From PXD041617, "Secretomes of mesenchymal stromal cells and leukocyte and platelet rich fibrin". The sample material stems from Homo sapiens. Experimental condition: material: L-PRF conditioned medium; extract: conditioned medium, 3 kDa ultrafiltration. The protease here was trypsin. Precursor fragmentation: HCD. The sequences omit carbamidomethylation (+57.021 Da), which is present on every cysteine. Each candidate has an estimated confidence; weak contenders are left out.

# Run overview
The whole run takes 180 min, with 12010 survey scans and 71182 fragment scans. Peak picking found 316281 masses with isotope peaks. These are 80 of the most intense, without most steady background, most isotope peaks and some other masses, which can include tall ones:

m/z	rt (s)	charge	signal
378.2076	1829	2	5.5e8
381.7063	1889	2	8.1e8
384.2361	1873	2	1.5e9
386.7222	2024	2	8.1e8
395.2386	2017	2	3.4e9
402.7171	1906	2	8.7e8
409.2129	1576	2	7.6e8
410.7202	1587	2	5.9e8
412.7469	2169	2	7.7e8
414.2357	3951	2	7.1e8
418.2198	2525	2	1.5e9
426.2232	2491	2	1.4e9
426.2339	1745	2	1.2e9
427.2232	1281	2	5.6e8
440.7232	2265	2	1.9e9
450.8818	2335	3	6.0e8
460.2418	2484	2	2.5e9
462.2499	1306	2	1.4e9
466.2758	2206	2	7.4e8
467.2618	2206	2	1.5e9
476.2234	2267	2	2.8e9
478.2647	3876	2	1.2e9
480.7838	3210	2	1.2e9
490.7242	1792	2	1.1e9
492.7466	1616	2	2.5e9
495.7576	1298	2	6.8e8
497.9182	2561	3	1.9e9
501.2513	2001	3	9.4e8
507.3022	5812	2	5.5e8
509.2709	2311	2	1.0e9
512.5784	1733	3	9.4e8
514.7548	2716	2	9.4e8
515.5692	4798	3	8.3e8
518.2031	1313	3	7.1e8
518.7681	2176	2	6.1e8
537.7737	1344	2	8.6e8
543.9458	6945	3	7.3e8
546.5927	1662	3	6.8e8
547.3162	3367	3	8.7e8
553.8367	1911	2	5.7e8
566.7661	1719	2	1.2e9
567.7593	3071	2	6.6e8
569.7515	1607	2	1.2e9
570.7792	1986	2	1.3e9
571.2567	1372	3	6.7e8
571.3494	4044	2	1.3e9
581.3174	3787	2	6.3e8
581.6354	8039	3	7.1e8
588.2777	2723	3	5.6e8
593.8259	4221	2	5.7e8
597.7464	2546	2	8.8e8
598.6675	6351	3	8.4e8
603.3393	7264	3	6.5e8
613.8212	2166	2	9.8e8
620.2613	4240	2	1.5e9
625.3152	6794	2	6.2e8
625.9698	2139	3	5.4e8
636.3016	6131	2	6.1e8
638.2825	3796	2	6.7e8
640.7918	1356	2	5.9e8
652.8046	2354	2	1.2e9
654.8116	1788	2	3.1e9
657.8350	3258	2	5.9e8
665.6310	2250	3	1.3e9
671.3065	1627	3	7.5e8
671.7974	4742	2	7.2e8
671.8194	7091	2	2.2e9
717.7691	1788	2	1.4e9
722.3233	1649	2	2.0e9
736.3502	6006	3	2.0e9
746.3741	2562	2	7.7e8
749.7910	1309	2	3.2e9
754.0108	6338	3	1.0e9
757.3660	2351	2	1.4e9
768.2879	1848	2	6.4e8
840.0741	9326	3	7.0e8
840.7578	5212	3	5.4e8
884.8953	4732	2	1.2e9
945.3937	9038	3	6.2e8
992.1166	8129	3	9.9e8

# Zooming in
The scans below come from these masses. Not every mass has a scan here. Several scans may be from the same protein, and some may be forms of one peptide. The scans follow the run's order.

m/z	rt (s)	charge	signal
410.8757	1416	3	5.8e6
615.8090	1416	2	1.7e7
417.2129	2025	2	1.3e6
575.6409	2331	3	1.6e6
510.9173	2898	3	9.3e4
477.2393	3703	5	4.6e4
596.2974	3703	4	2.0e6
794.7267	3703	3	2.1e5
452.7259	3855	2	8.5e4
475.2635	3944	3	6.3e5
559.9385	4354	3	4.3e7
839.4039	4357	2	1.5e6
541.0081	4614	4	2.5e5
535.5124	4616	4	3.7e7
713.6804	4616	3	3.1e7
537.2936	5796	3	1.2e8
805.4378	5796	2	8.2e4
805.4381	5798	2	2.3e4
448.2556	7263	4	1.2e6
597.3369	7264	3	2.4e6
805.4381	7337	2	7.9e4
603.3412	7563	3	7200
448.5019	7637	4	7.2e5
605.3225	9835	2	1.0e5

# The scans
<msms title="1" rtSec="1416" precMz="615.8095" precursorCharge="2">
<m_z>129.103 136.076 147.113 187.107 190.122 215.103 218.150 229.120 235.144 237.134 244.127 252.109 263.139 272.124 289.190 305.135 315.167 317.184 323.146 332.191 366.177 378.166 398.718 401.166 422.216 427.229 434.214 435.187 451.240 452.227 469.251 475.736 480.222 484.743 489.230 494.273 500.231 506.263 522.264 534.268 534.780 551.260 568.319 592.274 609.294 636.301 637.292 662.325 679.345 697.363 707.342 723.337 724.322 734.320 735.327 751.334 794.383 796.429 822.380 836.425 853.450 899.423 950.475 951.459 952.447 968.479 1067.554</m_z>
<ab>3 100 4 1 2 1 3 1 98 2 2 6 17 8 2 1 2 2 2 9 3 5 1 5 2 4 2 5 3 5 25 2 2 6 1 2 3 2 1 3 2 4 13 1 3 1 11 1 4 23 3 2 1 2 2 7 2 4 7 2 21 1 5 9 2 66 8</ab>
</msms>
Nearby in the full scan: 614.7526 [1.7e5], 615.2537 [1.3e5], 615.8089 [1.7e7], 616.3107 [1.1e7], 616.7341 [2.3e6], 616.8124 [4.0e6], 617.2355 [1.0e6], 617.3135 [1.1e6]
Leading candidate: YVDGVEVHNAK
How sure: high, 99%
Fragment ions: Imm-Y (136.076), a(2) (235.144), y(9) (968.479), y(4) (469.251), y(6) (697.363), y(8) (853.450), b(2) (263.139), y(5) (568.319), y(3) (332.191), y(9)-NH3 (951.459), VDG internal (272.124), y(10) (1067.554), y(9)^2+ (484.743), HN internal (252.109), b(3) (378.166), b(4) (435.187), y(9)-H2O (950.475), DGVE internal (401.166), y(4)-NH3 (452.227), y(6)-H2O (679.345), y(7) (796.429), y(1) (147.113), y(8)^2+ (427.229), y(2) (218.150), EVH internal (366.177), y(4)-H2O (451.240), y(1)-H2O (129.103), VH internal (237.134), y(8)-NH3 (836.425), EVHN internal (480.222), y(3)-NH3 (315.167), HNA internal (323.146), y(9)-H2O^2+ (475.736), VHNA internal (422.216), b(8) (899.423), VD internal (215.103), y(7)^2+ (398.718), VE internal (229.120), VD-CO internal (187.107)

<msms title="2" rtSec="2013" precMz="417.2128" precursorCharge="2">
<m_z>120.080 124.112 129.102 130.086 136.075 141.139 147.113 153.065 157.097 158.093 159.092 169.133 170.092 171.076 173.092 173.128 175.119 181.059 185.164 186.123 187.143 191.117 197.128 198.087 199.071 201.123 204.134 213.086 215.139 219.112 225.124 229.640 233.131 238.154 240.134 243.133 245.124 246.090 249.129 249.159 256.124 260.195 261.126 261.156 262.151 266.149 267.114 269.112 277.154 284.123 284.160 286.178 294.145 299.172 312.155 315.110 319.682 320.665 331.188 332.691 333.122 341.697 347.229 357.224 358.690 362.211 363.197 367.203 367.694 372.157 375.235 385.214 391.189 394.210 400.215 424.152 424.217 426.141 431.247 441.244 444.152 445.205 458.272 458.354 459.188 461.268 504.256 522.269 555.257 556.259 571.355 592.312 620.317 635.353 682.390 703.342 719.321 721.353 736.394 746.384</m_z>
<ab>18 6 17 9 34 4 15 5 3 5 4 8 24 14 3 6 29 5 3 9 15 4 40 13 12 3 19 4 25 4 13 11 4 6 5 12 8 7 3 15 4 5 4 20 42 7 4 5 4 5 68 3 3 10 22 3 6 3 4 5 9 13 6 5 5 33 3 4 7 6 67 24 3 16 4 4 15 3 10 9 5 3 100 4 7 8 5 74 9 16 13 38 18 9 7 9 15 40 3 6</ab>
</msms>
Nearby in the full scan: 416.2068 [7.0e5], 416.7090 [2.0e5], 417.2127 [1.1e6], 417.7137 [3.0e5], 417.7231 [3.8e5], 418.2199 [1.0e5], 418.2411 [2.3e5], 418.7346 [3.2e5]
Leading candidate: D[Dehydrated]TLM[Oxidation]ISR
How sure: low, 60%
Could also be: DT[Dehydrated]LM[Oxidation]ISR, very low, 30%
Fragment ions, assuming the first: y(4)-CH4SO (458.272), y(4) (522.269), a(3) (284.160), y(3) (375.235), y(2) (262.151), y(1) (175.119), prec-CH4SO^2+ (385.214), b(3) (312.155), a(2) (171.076), y(5)-CH4SO (571.355), b(2) (199.071), y(5) (635.353), y(2)-NH3 (245.124), b(4) (459.188), y(4)-H2O (504.256), y(3)-H2O (357.224), b(2)-H2O (181.059), y(1)-NH3 (158.093), b(3)-H2O (294.145), y(6) (736.394)

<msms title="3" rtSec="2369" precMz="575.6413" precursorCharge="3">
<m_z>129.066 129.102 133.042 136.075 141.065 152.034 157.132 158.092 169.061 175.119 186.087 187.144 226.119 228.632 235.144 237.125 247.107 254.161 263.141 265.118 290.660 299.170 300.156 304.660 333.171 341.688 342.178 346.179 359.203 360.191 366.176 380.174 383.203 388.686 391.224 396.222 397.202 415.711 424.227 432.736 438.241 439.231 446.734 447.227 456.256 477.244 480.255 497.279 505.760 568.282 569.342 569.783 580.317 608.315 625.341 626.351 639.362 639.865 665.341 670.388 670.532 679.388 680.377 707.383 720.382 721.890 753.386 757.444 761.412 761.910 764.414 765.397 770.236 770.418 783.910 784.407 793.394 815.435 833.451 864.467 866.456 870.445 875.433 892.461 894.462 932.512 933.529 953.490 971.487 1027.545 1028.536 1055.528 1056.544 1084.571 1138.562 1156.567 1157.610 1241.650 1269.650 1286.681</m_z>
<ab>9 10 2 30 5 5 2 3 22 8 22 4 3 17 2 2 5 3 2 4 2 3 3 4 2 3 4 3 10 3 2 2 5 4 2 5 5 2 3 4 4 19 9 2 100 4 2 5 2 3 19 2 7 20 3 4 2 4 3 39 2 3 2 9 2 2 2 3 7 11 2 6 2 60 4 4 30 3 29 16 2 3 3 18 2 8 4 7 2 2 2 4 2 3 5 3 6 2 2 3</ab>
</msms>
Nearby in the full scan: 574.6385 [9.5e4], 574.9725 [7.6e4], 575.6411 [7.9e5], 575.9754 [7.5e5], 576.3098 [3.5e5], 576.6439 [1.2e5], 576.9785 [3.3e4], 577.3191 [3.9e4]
Leading candidate: GQPREPQVYTLPPSR
How sure: high, 99%
Fragment ions: y(4) (456.256), y(13)^2+ (770.418), y(6) (670.388), Imm-Y (136.075), b(7) (793.394), y(7) (833.451), b(2) (186.087), b(2)-NH3 (169.061), PREPQ internal (608.315), y(5) (569.342), y(4)-NH3 (439.231), b(8) (892.461), y(4)^2+ (228.632), a(8) (864.467), y(13)-NH3^2+ (761.910), y(3) (359.203), PREPQV internal (707.383), b(8)^2+ (446.734), y(1) (175.119), y(8) (932.512), y(13)-H2O^2+ (761.412), a(7) (765.397), b(10)-H2O (1138.562), PRE internal (383.203), b(7)^2+ (397.202), YT-H2O internal (247.107), y(4)-H2O (438.241), b(9) (1055.528), YT internal (265.118), y(3)-NH3 (342.178), b(7)-NH3^2+ (388.686), QP internal (226.119), PR internal (254.161), b(10) (1156.567), b(5) (568.282), a(2) (158.092), b(8)-NH3 (875.433), b(6) (665.341), y(11) (1286.681), y(7)-H2O (815.435), b(11) (1269.650), VY-CO internal (235.144), YT-CO internal (237.125), b(10)-H2O^2+ (569.783), PREP internal (480.255), b(6)^2+ (333.171), VY internal (263.141), y(12)^2+ (721.890)

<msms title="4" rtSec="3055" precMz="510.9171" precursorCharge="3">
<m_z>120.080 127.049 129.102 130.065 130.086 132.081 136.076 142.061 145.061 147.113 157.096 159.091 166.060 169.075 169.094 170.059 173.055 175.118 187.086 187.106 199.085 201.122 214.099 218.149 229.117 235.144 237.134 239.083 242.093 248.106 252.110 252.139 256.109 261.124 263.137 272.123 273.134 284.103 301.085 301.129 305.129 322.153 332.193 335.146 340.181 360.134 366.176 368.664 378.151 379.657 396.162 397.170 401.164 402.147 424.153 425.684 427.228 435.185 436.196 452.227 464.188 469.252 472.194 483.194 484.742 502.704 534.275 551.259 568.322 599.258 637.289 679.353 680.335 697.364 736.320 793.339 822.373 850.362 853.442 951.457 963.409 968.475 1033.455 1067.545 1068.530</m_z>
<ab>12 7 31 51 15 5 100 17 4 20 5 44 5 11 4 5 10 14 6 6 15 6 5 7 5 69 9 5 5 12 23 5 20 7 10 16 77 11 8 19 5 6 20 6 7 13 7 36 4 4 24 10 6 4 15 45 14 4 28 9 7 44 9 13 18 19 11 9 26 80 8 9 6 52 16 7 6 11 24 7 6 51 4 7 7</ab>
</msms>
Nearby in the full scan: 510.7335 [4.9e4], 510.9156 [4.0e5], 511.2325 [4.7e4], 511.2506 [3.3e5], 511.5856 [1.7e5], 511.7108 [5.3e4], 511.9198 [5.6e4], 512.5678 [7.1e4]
Relative to scan 1, the neutral mass is about 300.13 Da heavier. Shared peaks include that scan's y(4), y(5), y(6), y(8), y(8)^2+, y(9), y(9)^2+ and y(10).
Leading candidate: NWYVDGVEVHNAK
How sure: high, 99%
Fragment ions: Imm-Y (136.076), a(2) (273.134), YV-CO internal (235.144), y(6) (697.364), y(9) (968.475), Imm-W (159.091), y(4) (469.252), y(1)-H2O (129.102), a(3) (436.196), y(5) (568.322), y(8) (853.442), HN internal (252.110), y(3) (332.193), y(1) (147.113), b(2) (301.129), y(9)^2+ (484.742), VDG internal (272.123), y(1)-NH3 (130.086), y(8)^2+ (427.228), y(10)^2+ (534.275), b(2)-NH3 (284.103), DG internal (173.055), YV internal (263.137), y(4)-NH3 (452.227), VH internal (237.134), y(6)-H2O (679.353), EVH internal (366.176), y(2) (218.149), y(6)-H2O^2+ (340.181), y(10) (1067.545), b(3) (464.188), y(9)-NH3 (951.457), y(2)-NH3 (201.122), DGVE internal (401.164), b(8) (963.409), y(6)-NH3 (680.335), GV internal (157.096), VE internal (229.117), DG-CO internal (145.061), YVDG internal (435.185)

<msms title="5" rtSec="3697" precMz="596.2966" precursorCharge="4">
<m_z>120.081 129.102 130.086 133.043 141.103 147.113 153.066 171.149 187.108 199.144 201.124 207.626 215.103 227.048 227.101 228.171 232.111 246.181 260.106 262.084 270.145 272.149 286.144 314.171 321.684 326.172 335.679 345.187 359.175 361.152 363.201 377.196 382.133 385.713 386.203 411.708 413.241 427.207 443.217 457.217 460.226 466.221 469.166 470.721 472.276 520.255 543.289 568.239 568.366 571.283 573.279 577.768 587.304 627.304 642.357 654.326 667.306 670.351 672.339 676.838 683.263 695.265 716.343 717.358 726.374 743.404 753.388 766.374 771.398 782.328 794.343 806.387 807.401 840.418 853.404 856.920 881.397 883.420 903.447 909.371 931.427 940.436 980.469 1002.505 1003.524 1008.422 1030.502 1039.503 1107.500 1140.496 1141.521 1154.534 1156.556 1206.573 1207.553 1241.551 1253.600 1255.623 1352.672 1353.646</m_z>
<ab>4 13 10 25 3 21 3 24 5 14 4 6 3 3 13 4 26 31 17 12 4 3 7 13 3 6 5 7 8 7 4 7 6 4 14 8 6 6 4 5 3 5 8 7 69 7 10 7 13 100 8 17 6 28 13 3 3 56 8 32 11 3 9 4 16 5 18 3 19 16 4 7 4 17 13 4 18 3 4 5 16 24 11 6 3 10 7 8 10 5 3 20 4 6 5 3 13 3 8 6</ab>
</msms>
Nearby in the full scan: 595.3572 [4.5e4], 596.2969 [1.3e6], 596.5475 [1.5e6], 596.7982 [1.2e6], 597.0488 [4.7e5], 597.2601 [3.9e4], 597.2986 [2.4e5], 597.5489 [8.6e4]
Leading candidate: SRTPEVTCVVVDVSHEDPEVK
How sure: high, 99%
Fragment ions: b(5) (571.283), y(4) (472.276), b(6) (670.351), y(12)^2+ (676.838), y(2) (246.181), y(11)^2+ (627.304), CV-CO internal (232.111), Imm-C(cam) (133.043), VV-CO internal (171.149), y(8) (940.436), y(1) (147.113), y(10) (1154.534), b(7) (771.398), b(7)-H2O (753.388), CV internal (260.106), y(10)^2+ (577.768), b(8) (931.427), y(13)^2+ (726.374), b(7)^2+ (386.203), VV internal (199.144), y(11) (1253.600), y(7) (853.404), VVD internal (314.171), a(6) (642.357), PE internal (227.101), y(1)-H2O (129.102), TC internal (262.084), a(5) (543.289), y(1)-NH3 (130.086), y(6) (716.343), SHED internal (469.166), b(12)^2+ (672.339), CVV internal (359.175), y(9) (1039.503), y(12) (1352.672), b(9) (1030.502), b(7)-H2O^2+ (377.196), y(8)^2+ (470.721), VTC internal (361.152), b(5)^2+ (286.144), y(14)^2+ (806.387), b(3) (345.187), y(9)^2+ (520.255), HED internal (382.133), PEV internal (326.172), y(7)^2+ (427.207), a(9) (1002.505), y(5) (587.304), VVVD internal (413.241), b(8)-H2O^2+ (457.217), b(6)^2+ (335.679), b(8)^2+ (466.221), VS internal (187.108), a(7) (743.404), VT internal (201.124), y(2)-H2O (228.171), VTCV internal (460.226), VD internal (215.103)

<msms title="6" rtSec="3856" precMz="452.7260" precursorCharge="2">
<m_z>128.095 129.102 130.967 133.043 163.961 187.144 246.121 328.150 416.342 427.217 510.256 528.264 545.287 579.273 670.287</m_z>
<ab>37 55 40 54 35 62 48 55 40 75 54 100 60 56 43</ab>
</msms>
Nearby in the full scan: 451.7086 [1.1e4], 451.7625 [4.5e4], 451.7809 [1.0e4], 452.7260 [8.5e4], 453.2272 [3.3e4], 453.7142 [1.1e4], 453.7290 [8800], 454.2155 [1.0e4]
Leading candidate: TPEVTCVV
How sure: low, 40%
Fragment ions: b(5) (528.264), b(4) (427.217), b(3) (328.150), b(5)-H2O (510.256), Imm-C(cam) (133.043), b(6)-H2O (670.287)

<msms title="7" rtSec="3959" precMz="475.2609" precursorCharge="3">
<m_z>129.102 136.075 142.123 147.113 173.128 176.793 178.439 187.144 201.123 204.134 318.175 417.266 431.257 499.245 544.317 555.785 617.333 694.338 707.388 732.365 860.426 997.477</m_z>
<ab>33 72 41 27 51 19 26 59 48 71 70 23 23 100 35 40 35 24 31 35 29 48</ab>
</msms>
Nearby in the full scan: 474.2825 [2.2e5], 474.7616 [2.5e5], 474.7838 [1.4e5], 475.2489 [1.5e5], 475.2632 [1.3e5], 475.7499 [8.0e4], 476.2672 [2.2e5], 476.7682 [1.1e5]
Leading candidate: LTVLHQDWLNGK
How sure: high, 99%
Fragment ions: y(8)^2+ (499.245), y(2) (204.134), y(3) (318.175), a(2) (187.144), TV-CO internal (173.128), y(8) (997.477), TV internal (201.123), y(9)^2+ (555.785), y(5) (617.333), y(6) (732.365), y(1)-H2O (129.102), y(7) (860.426), y(1) (147.113), y(4) (431.257)

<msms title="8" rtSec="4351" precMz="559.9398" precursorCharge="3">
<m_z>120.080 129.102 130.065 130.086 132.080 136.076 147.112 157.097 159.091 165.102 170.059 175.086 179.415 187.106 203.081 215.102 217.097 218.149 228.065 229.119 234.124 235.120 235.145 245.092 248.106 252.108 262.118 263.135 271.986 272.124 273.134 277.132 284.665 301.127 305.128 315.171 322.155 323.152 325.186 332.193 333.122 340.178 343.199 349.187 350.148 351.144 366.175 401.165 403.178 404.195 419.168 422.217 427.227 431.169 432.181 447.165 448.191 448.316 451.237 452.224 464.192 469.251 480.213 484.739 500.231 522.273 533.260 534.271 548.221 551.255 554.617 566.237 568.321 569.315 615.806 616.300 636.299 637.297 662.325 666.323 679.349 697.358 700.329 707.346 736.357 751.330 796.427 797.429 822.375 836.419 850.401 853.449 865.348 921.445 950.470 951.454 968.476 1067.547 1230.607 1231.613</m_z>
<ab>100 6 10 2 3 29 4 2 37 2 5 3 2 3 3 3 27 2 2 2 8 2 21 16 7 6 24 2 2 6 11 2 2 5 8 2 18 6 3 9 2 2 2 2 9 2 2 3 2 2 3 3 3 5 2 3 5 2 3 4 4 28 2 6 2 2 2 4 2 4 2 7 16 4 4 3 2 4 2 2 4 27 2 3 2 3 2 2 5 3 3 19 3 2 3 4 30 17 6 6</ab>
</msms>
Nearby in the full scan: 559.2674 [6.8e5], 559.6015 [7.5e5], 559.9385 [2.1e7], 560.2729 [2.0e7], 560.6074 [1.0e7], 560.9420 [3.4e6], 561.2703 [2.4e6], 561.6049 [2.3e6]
Against scan 4, this peptide measures about 147.07 Da heavier. Recurring here: scan 4's y(5), y(6), y(8), y(8)^2+, y(9), y(9)^2+, y(10) and y(10)^2+. Moved by the same mass: that scan's b(2) to 448.191 (b(3) here).
Leading candidate: FNWYVDGVEVHNAK
How sure: high, 99%
Fragment ions: Imm-F (120.080), Imm-W (159.091), y(9) (968.476), Imm-Y (136.076), y(4) (469.251), y(6) (697.358), b(2) (262.118), y(8) (853.449), WY-CO internal (322.155), y(10) (1067.547), y(5) (568.321), b(2)-NH3 (245.092), NW-CO internal (273.134), y(3) (332.193), WY internal (350.148), a(2) (234.124), y(1)-H2O (129.102), HN internal (252.108), y(9)^2+ (484.739), y(11) iso1 (1231.613), VDG internal (272.124), y(11) (1230.607), b(3) (448.191), b(3)-NH3 (431.169), NW internal (301.127), y(11)^2+ (615.806), y(10)^2+ (534.271), NWY internal (464.192), y(4)-NH3 (452.224), y(1) (147.112), y(9)-NH3 (951.454), y(6)-H2O (679.349), VD internal (215.102), y(4)-H2O (451.237), y(9)-H2O (950.470), y(8)-NH3 (836.419), b(7)-NH3 (865.348), DGVE internal (401.165), y(8)^2+ (427.227), VHNA internal (422.217), VD-CO internal (187.106), y(6)-H2O^2+ (340.178), GV internal (157.097), y(1)-NH3 (130.086), y(2) (218.149), y(5)^2+ (284.665), y(6)^2+ (349.187), EVH internal (366.175), y(7) (796.427), VE internal (229.119), y(12)-NH3^2+ (700.329)

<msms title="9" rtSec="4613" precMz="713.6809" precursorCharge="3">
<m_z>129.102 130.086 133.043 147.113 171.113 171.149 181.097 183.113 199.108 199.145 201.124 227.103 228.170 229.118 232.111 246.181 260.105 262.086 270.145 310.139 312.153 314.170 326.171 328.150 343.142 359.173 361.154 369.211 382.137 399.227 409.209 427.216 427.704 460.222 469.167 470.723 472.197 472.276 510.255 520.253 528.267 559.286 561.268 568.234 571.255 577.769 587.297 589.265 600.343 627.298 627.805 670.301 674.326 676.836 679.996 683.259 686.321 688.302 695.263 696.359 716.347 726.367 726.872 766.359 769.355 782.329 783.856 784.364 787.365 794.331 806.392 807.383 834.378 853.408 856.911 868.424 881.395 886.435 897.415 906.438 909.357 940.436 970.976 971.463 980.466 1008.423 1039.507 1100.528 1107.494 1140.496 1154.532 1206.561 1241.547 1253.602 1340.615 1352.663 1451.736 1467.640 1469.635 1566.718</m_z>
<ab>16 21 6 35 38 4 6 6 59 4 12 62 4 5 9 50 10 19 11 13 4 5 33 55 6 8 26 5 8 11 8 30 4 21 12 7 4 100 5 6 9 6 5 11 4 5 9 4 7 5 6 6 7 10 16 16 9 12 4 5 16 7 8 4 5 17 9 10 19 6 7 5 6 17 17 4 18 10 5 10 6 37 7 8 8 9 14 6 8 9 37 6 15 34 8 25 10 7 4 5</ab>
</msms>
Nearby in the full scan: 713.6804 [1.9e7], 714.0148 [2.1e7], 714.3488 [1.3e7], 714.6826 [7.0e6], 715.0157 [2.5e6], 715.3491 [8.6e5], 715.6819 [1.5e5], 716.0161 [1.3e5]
Against scan 5, the neutral mass is about 243.14 Da lighter. The peaks in common include scan 5's y(10), y(10)^2+, y(11), y(11)^2+, y(12), y(12)^2+, y(13)^2+ and y(14)^2+. Moved by the same mass: scan 5's b(5) to 328.150 (b(3) here), b(6) to 427.216 (b(4) here), b(7) to 528.267 (b(5) here), b(8) to 688.302 (b(6) here), b(9) to 787.365 (b(7) here).
Leading candidate: TPEVTCVVVDVSHEDPEVK
How sure: high, 99%
Fragment ions: y(4) (472.276), PE internal (227.103), b(2) (199.108), b(3) (328.150), y(2) (246.181), a(2) (171.113), y(8) (940.436), y(10) (1154.532), y(1) (147.113), y(11) (1253.602), PEV internal (326.171), b(4) (427.216), VTC internal (361.154), y(12) (1352.663), VTCV internal (460.222), y(1)-NH3 (130.086), TC internal (262.086), b(7) (787.365), y(7) (853.408), y(15)^2+ (856.911), y(1)-H2O (129.102), y(18)^3+ (679.996), y(6) (716.347), y(9) (1039.507), b(3)-H2O (310.139), b(6) (688.302), VT internal (201.124), SHED internal (469.167), a(4) (399.227), y(13) (1451.736), y(12)^2+ (676.836), CV internal (260.105), b(8) (886.435), y(16)^2+ (906.438), y(5) (587.297), CV-CO internal (232.111), b(5) (528.267), PEVTCV internal (686.321), y(13)^2+ iso1 (726.872), HED internal (382.137), b(4)-H2O (409.209), CVV internal (359.173), y(14)^2+ (806.392), y(17)^2+ (970.976), y(13)^2+ (726.367), y(8)^2+ (470.723), VTC-H2O internal (343.142), b(15)^2+ (834.378), Imm-C(cam) (133.043), b(10) (1100.528), VT-H2O internal (183.113), y(11)^2+ iso1 (627.805), y(9)^2+ (520.253), b(2)-H2O (181.097), VVD internal (314.170), y(11)^2+ (627.298), y(10)^2+ (577.769), b(7)-H2O (769.355), b(5)-H2O (510.255), EV internal (229.118), VV-CO internal (171.149), VV internal (199.145), b(8)-H2O (868.424), y(2)-H2O (228.170)

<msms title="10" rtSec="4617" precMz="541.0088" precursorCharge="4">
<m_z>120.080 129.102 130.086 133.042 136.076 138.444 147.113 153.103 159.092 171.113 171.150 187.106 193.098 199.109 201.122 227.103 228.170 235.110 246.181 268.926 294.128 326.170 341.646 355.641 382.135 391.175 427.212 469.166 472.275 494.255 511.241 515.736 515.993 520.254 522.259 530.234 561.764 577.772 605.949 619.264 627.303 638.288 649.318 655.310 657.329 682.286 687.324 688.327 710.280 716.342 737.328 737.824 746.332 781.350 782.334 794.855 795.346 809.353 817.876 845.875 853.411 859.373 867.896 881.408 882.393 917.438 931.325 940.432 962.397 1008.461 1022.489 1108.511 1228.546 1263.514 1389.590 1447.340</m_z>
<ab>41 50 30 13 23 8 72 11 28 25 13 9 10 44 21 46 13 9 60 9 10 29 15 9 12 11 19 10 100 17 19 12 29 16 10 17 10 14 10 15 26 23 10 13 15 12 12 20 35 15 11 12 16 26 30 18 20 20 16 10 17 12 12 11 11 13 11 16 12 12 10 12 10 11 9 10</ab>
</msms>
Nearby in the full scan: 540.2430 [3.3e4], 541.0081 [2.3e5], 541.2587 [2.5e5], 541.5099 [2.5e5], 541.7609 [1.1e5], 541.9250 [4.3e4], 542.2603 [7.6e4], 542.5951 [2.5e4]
Leading candidate: unassigned

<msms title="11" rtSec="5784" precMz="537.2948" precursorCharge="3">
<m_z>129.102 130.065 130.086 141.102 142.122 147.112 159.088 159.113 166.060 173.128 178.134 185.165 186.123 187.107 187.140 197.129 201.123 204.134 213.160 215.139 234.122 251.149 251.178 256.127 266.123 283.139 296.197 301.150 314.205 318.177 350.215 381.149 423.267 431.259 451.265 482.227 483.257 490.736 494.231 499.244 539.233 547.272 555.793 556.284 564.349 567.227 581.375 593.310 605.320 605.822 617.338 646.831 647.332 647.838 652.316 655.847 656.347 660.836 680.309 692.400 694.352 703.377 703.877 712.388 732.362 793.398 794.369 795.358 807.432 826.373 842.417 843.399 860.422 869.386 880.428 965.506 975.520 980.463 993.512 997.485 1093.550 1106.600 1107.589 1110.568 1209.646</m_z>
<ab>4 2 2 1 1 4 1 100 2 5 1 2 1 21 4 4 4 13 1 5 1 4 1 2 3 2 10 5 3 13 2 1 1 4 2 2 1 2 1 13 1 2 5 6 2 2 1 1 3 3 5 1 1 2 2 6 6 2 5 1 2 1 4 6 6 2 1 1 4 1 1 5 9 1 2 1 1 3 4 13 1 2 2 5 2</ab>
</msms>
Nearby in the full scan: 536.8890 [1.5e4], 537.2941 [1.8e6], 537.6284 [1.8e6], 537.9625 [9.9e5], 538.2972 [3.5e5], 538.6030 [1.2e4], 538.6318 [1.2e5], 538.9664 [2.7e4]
Compared with scan 7, this peptide measures about 186.10 Da heavier. The peaks in common include scan 7's y(3), y(4), y(5), y(6), y(7), y(8), y(8)^2+ and y(9)^2+.
Leading candidate: SVLTVLHQDWLNGK
How sure: high, 99%
Fragment ions: a(2) (159.113), b(2) (187.107), y(2) (204.134), y(8)^2+ (499.244), y(8) (997.485), y(3) (318.177), VLT-H2O internal (296.197), y(7) (860.422), y(6) (732.362), y(12)^2+ (712.388), y(11)^2+ iso1 (656.347), y(11)^2+ (655.847), LT internal (215.139), TV-CO internal (173.128), y(9)^2+ (555.793), y(7)-NH3 (843.399), y(3)-NH3 (301.150), y(5) (617.338), y(9) (1110.568), y(1) (147.112), LH internal (251.149), y(1)-H2O (129.102), y(4) (431.259), LT-H2O internal (197.129), b(12)^2+ (703.877), TV internal (201.123), y(8)-NH3 (980.463), HQ internal (266.123), y(10)^2+ iso1 (605.822), y(10)^2+ (605.320), VLT internal (314.205), VL-CO internal (185.165), y(11)-NH3^2+ iso1 (647.838), y(8)-NH3^2+ (490.736), VLH internal (350.215), TVLH internal (451.265), y(1)-NH3 (130.086), HQDW internal (567.227), y(9)-NH3^2+ (547.272), y(10) (1209.646), y(11)-NH3^2+ (647.332), y(9)-NH3 (1093.550), HQD internal (381.149), y(2)-H2O (186.123), y(7)-H2O (842.417), b(9)-H2O (975.520), VL internal (213.160), y(12)-H2O^2+ (703.377), y(11)-H2O^2+ (646.831)

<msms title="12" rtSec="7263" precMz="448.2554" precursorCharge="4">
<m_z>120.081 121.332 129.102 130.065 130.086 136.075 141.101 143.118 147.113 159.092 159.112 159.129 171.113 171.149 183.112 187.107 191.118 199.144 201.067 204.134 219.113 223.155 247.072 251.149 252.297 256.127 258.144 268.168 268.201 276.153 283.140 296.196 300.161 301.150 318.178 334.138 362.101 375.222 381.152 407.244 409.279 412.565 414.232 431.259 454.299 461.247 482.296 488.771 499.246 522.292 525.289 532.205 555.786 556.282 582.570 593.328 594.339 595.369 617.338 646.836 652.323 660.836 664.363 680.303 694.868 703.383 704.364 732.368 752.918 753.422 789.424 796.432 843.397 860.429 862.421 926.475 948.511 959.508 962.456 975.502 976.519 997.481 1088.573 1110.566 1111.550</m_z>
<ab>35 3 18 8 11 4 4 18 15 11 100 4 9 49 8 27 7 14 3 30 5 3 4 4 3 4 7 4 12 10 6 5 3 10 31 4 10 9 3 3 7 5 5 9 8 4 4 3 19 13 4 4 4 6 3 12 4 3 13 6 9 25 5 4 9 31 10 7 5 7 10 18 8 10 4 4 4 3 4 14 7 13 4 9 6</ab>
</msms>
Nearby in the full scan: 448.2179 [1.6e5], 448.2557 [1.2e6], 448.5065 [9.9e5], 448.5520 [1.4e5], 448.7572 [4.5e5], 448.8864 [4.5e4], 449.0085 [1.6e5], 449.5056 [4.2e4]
Compared with scan 11, the neutral mass is about 180.13 Da heavier. Shared peaks include scan 11's y(4), y(5), y(6), y(7), y(8), y(8)^2+, y(9) and y(9)^2+.
Leading candidate: VVSVLT[Dehydrated]VLHQDWLNGK
How sure: fairly high, 85%
Fragment ions: a(2) (171.149), y(3) (318.178), y(12)^2+ (703.383), y(2) (204.134), y(2)-NH3 (187.107), y(8)^2+ (499.246), y(1)-H2O (129.102), y(14)^2+ (796.432), y(1) (147.113), b(2) (199.144), y(5) (617.338), y(8) (997.481), Imm-W (159.092), y(1)-NH3 (130.086), y(3)-NH3 (301.150), y(7) (860.429), y(12)-NH3^2+ (694.868), y(9) (1110.566), y(4) (431.259), T[Dehydrated]V internal (183.112), y(7)-NH3 (843.397), LT[Dehydrated]VL internal (409.279), y(6) (732.368), y(13)^2+ iso1 (753.422), y(11)^2+ (646.836), VLT[Dehydrated] internal (296.196), y(13)^2+ (752.918), y(4)-NH3 (414.232), b(3)-H2O (268.168), y(9)^2+ (555.786), LH internal (251.149), HQD internal (381.152), LH-CO internal (223.155)

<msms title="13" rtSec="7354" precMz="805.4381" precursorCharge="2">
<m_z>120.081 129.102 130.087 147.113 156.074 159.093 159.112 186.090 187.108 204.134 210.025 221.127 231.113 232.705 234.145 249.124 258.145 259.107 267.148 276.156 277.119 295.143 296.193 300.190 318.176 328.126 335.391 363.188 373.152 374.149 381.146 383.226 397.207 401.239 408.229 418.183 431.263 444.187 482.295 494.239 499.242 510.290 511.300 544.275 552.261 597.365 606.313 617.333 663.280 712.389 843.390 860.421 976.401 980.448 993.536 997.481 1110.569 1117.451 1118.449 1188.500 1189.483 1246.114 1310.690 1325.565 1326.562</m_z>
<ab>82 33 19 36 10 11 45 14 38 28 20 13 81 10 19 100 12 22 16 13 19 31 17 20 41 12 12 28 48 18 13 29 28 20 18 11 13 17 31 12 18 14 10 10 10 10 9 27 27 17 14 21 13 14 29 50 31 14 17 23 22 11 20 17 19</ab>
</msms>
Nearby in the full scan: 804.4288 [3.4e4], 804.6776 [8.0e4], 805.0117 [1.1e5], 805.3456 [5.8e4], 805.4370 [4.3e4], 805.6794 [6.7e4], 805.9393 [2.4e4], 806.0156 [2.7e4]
The same neutral mass as scan 11, in a different charge state, but 26 min later. The peaks in common include that scan's y(3), y(4), y(5), y(7), y(8), y(8)^2+, y(9) and y(12)^2+.
Leading candidate: SVLTVLHQDWLNGK
How sure: high, 99%
Fragment ions: y(8) (997.481), a(2) (159.112), y(3) (318.176), b(2) (187.108), y(1) (147.113), y(1)-H2O (129.102), y(9) (1110.569), b(5)-H2O (482.295), b(9) (993.536), b(4)-H2O (383.226), y(2) (204.134), y(5) (617.333), y(7) (860.421), b(3) (300.190), b(4) (401.239), y(11) (1310.690), y(1)-NH3 (130.087), y(8)^2+ (499.242), y(12)^2+ (712.389), y(8)-NH3 (980.448), y(7)-NH3 (843.390), y(4) (431.263), LHQD internal (494.239), Imm-W (159.093)

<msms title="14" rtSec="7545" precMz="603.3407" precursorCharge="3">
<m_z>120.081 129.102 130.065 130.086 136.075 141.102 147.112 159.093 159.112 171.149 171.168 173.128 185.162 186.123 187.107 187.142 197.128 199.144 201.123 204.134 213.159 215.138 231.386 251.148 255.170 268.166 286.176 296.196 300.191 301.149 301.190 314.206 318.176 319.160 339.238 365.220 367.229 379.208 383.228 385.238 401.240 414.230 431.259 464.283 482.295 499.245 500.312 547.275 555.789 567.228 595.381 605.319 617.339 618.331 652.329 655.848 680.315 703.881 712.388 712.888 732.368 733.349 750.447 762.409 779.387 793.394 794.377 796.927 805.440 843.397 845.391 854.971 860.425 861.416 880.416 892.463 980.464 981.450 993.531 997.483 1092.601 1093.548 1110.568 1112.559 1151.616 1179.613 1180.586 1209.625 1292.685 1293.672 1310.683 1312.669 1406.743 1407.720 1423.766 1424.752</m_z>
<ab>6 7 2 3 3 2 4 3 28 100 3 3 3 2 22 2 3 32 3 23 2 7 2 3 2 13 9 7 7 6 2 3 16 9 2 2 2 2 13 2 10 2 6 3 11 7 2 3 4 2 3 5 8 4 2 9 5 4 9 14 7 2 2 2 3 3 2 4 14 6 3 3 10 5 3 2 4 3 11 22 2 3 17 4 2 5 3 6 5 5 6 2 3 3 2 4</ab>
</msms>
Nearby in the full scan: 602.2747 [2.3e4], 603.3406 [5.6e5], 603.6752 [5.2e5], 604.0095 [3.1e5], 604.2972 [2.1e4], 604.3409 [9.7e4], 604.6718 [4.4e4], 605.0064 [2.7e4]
Relative to scan 12, this peptide measures about 18.01 Da heavier. The peaks in common include that scan's y(4), y(5), y(6), y(7), y(8), y(8)^2+, y(9) and y(9)^2+. Moved by the same mass, divided by the ion's charge: scan 12's y(11)^2+ to 655.848, y(12)^2+ to 712.388, y(14)^2+ to 805.440.
Leading candidate: VVSVLTVLHQDWLNGK
How sure: high, 99%
Fragment ions: a(2) (171.149), b(2) (199.144), y(2) (204.134), y(8) (997.483), y(2)-NH3 (187.107), y(9) (1110.568), y(3) (318.176), y(14)^2+ (805.440), y(12)^2+ iso1 (712.888), b(3)-H2O (268.166), y(7) (860.425), SVLT internal (401.240), y(12)^2+ (712.388), y(11)^2+ (655.848), b(3) (286.176), y(5) (617.339), y(6) (732.368), VLT-H2O internal (296.196), SVL internal (300.191), LT internal (215.138), y(8)^2+ (499.245), y(1)-H2O (129.102), y(10) (1209.625), y(7)-NH3 (843.397), y(11) (1310.683), y(3)-NH3 (301.149), y(4) (431.259), y(10)^2+ (605.319), y(1) (147.112), y(8)-NH3 (980.464), y(9)^2+ (555.789), y(14)-NH3^2+ (796.927), y(1)-NH3 (130.086), y(15)^2+ (854.971), VLT internal (314.206), y(12)-NH3 (1406.743), LT-H2O internal (197.128), y(9)-NH3 (1093.548), LH internal (251.148), y(9)-NH3^2+ (547.275), Imm-W (159.093), TV internal (201.123), TV-CO internal (173.128), LHQ internal (379.208), LT-CO internal (187.142), y(2)-H2O (186.123), HQDW internal (567.228), y(12) (1423.766), y(4)-NH3 (414.230), VL internal (213.159), b(4)-H2O (367.229)

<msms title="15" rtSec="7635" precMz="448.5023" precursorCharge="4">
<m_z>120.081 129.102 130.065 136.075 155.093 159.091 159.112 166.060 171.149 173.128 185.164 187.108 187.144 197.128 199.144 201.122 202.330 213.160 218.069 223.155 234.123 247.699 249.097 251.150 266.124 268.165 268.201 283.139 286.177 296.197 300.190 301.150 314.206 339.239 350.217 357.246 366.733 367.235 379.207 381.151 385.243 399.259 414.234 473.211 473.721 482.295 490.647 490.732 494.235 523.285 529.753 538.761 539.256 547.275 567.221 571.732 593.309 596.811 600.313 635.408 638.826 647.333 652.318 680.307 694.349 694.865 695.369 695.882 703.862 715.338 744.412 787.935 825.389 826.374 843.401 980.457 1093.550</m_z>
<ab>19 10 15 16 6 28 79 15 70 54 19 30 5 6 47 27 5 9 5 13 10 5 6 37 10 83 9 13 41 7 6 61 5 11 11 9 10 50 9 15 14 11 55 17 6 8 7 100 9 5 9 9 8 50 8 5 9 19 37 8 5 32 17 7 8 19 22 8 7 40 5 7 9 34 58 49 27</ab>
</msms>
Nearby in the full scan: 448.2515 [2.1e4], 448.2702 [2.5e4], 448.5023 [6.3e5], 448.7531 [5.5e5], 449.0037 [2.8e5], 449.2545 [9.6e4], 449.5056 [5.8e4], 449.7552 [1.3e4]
Relative to scan 14, this peptide measures about 17.02 Da lighter. Shared peaks include scan 14's b(2) and b(3). Shifted by that mass: that scan's y(3) to 301.150, y(4) to 414.234, y(5) to 600.313, y(6) to 715.338, y(7) to 843.401.
Leading candidate: VVSVLTVLHQDWLN[Ammonia-loss]GK
How sure: medium, 65%
Fragment ions: y(8)^2+ (490.732), b(3)-H2O (268.165), a(2) (171.149), y(3) (301.150), y(7) (843.401), y(4) (414.234), TV-CO internal (173.128), y(9)^2+ (547.275), b(4)-H2O (367.235), y(8) (980.457), b(2) (199.144), b(3) (286.177), y(6) (715.338), y(5) (600.313), LH internal (251.150), y(7)-NH3 (826.374), y(11)^2+ (647.333), y(2)-NH3 (187.108), Imm-W (159.091), y(9) (1093.550), TV internal (201.122), y(12)-NH3^2+ (695.369), VL-CO internal (185.164), y(10)^2+ (596.811), y(12)-H2O^2+ (694.865), HQD internal (381.151), b(4) (385.243), LH-CO internal (223.155), y(3)-H2O (283.139), VSVL internal (399.259), VLH internal (350.217), HQ internal (266.124), y(1)-H2O (129.102), VL internal (213.160), LHQD internal (494.235), LHQ internal (379.207), y(9)-NH3^2+ (538.761), y(7)-H2O (825.389), a(4) (357.246), VLT-H2O internal (296.197), SVL internal (300.190), y(11)-NH3^2+ (638.826), y(13)-H2O^2+ (744.412), VLT internal (314.206)

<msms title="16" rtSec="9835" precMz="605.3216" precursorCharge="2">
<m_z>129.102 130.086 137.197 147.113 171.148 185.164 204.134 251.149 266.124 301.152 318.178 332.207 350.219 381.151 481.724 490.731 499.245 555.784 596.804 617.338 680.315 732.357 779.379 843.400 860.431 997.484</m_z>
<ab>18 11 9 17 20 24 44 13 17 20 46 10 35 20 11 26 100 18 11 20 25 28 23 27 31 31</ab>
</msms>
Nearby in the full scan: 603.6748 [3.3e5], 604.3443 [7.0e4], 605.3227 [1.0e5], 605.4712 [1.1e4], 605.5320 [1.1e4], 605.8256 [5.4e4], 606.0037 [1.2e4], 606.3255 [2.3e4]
Against scan 7, this peptide measures about 214.13 Da lighter. Recurring here: that scan's y(2), y(3), y(5), y(6), y(7), y(8), y(8)^2+ and y(9)^2+.
Leading candidate: VLHQDWLNGK
How sure: high, 99%
Fragment ions: y(8)^2+ (499.245), y(3) (318.178), y(2) (204.134), b(3) (350.219), y(7) (860.431), y(8) (997.484), y(6) (732.357), y(7)-NH3 (843.400), y(8)-NH3^2+ (490.731), a(2) (185.164), b(6) (779.379), HQD internal (381.151), y(5) (617.338), y(3)-NH3 (301.152), y(1)-H2O (129.102), y(9)^2+ (555.784), HQ internal (266.124), y(1) (147.113), LH internal (251.149), y(1)-NH3 (130.086), prec-NH3^2+ (596.804), b(3)-H2O (332.207)

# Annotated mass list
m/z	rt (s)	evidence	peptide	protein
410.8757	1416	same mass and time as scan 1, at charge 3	YVDGVEVHNAK	Immunoglobulin gamma-1 heavy chain (P0DOX5) (or a close relative)
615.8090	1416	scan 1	YVDGVEVHNAK	Immunoglobulin gamma-1 heavy chain (P0DOX5) (or a close relative)
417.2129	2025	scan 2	D[Dehydrated]TLM[Oxidation]ISR (site uncertain)	Immunoglobulin gamma-1 heavy chain (P0DOX5) (or a close relative)
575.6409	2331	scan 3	GQPREPQVYTLPPSR	Immunoglobulin gamma-1 heavy chain (P0DOX5) (or a close relative)
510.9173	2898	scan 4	NWYVDGVEVHNAK	Immunoglobulin gamma-1 heavy chain (P0DOX5) (or a close relative)
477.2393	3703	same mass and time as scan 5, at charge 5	SRTPEVTCVVVDVSHEDPEVK	Immunoglobulin gamma-1 heavy chain (P0DOX5) (or a close relative)
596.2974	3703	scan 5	SRTPEVTCVVVDVSHEDPEVK	Immunoglobulin gamma-1 heavy chain (P0DOX5) (or a close relative)
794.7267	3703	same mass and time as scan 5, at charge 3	SRTPEVTCVVVDVSHEDPEVK	Immunoglobulin gamma-1 heavy chain (P0DOX5) (or a close relative)
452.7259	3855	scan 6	TPEVTCVV (only a guess)	Immunoglobulin gamma-1 heavy chain (P0DOX5) (or a close relative), if the peptide is right
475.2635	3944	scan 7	LTVLHQDWLNGK	Immunoglobulin gamma-1 heavy chain (P0DOX5) (or a close relative)
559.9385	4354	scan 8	FNWYVDGVEVHNAK	Immunoglobulin gamma-1 heavy chain (P0DOX5) (or a close relative)
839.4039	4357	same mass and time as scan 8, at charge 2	FNWYVDGVEVHNAK	Immunoglobulin gamma-1 heavy chain (P0DOX5) (or a close relative)
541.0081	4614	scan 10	unassigned	-
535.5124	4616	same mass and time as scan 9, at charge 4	TPEVTCVVVDVSHEDPEVK	Immunoglobulin gamma-1 heavy chain (P0DOX5) (or a close relative)
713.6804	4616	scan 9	TPEVTCVVVDVSHEDPEVK	Immunoglobulin gamma-1 heavy chain (P0DOX5) (or a close relative)
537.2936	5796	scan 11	SVLTVLHQDWLNGK	Immunoglobulin gamma-1 heavy chain (P0DOX5) (or a close relative)
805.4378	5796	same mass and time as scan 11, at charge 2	SVLTVLHQDWLNGK	Immunoglobulin gamma-1 heavy chain (P0DOX5) (or a close relative)
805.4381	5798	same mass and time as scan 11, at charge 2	SVLTVLHQDWLNGK	Immunoglobulin gamma-1 heavy chain (P0DOX5) (or a close relative)
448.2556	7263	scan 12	VVSVLT[Dehydrated]VLHQDWLNGK	Immunoglobulin gamma-1 heavy chain (P0DOX5) (or a close relative)
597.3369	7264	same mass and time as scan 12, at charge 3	VVSVLT[Dehydrated]VLHQDWLNGK	Immunoglobulin gamma-1 heavy chain (P0DOX5) (or a close relative)
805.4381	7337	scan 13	SVLTVLHQDWLNGK	Immunoglobulin gamma-1 heavy chain (P0DOX5) (or a close relative)
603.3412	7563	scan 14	VVSVLTVLHQDWLNGK	Immunoglobulin gamma-1 heavy chain (P0DOX5) (or a close relative)
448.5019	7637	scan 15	VVSVLTVLHQDWLN[Ammonia-loss]GK (uncertain)	Immunoglobulin gamma-1 heavy chain (P0DOX5) (or a close relative), if the peptide is right
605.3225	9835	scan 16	VLHQDWLNGK	Immunoglobulin gamma-1 heavy chain (P0DOX5) (or a close relative)

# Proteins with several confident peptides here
- Scans 1, 2, 3, 4, 5, 7, 8, 9, 11, 12, 13, 14 and 16: 11 peptides of Immunoglobulin gamma-1 heavy chain (P0DOX5). These scans cover residues 251-290, 304-319 and 343-357 of its 449 residues. Each could also come from a close relative. Scans 6 and 15 may belong here too.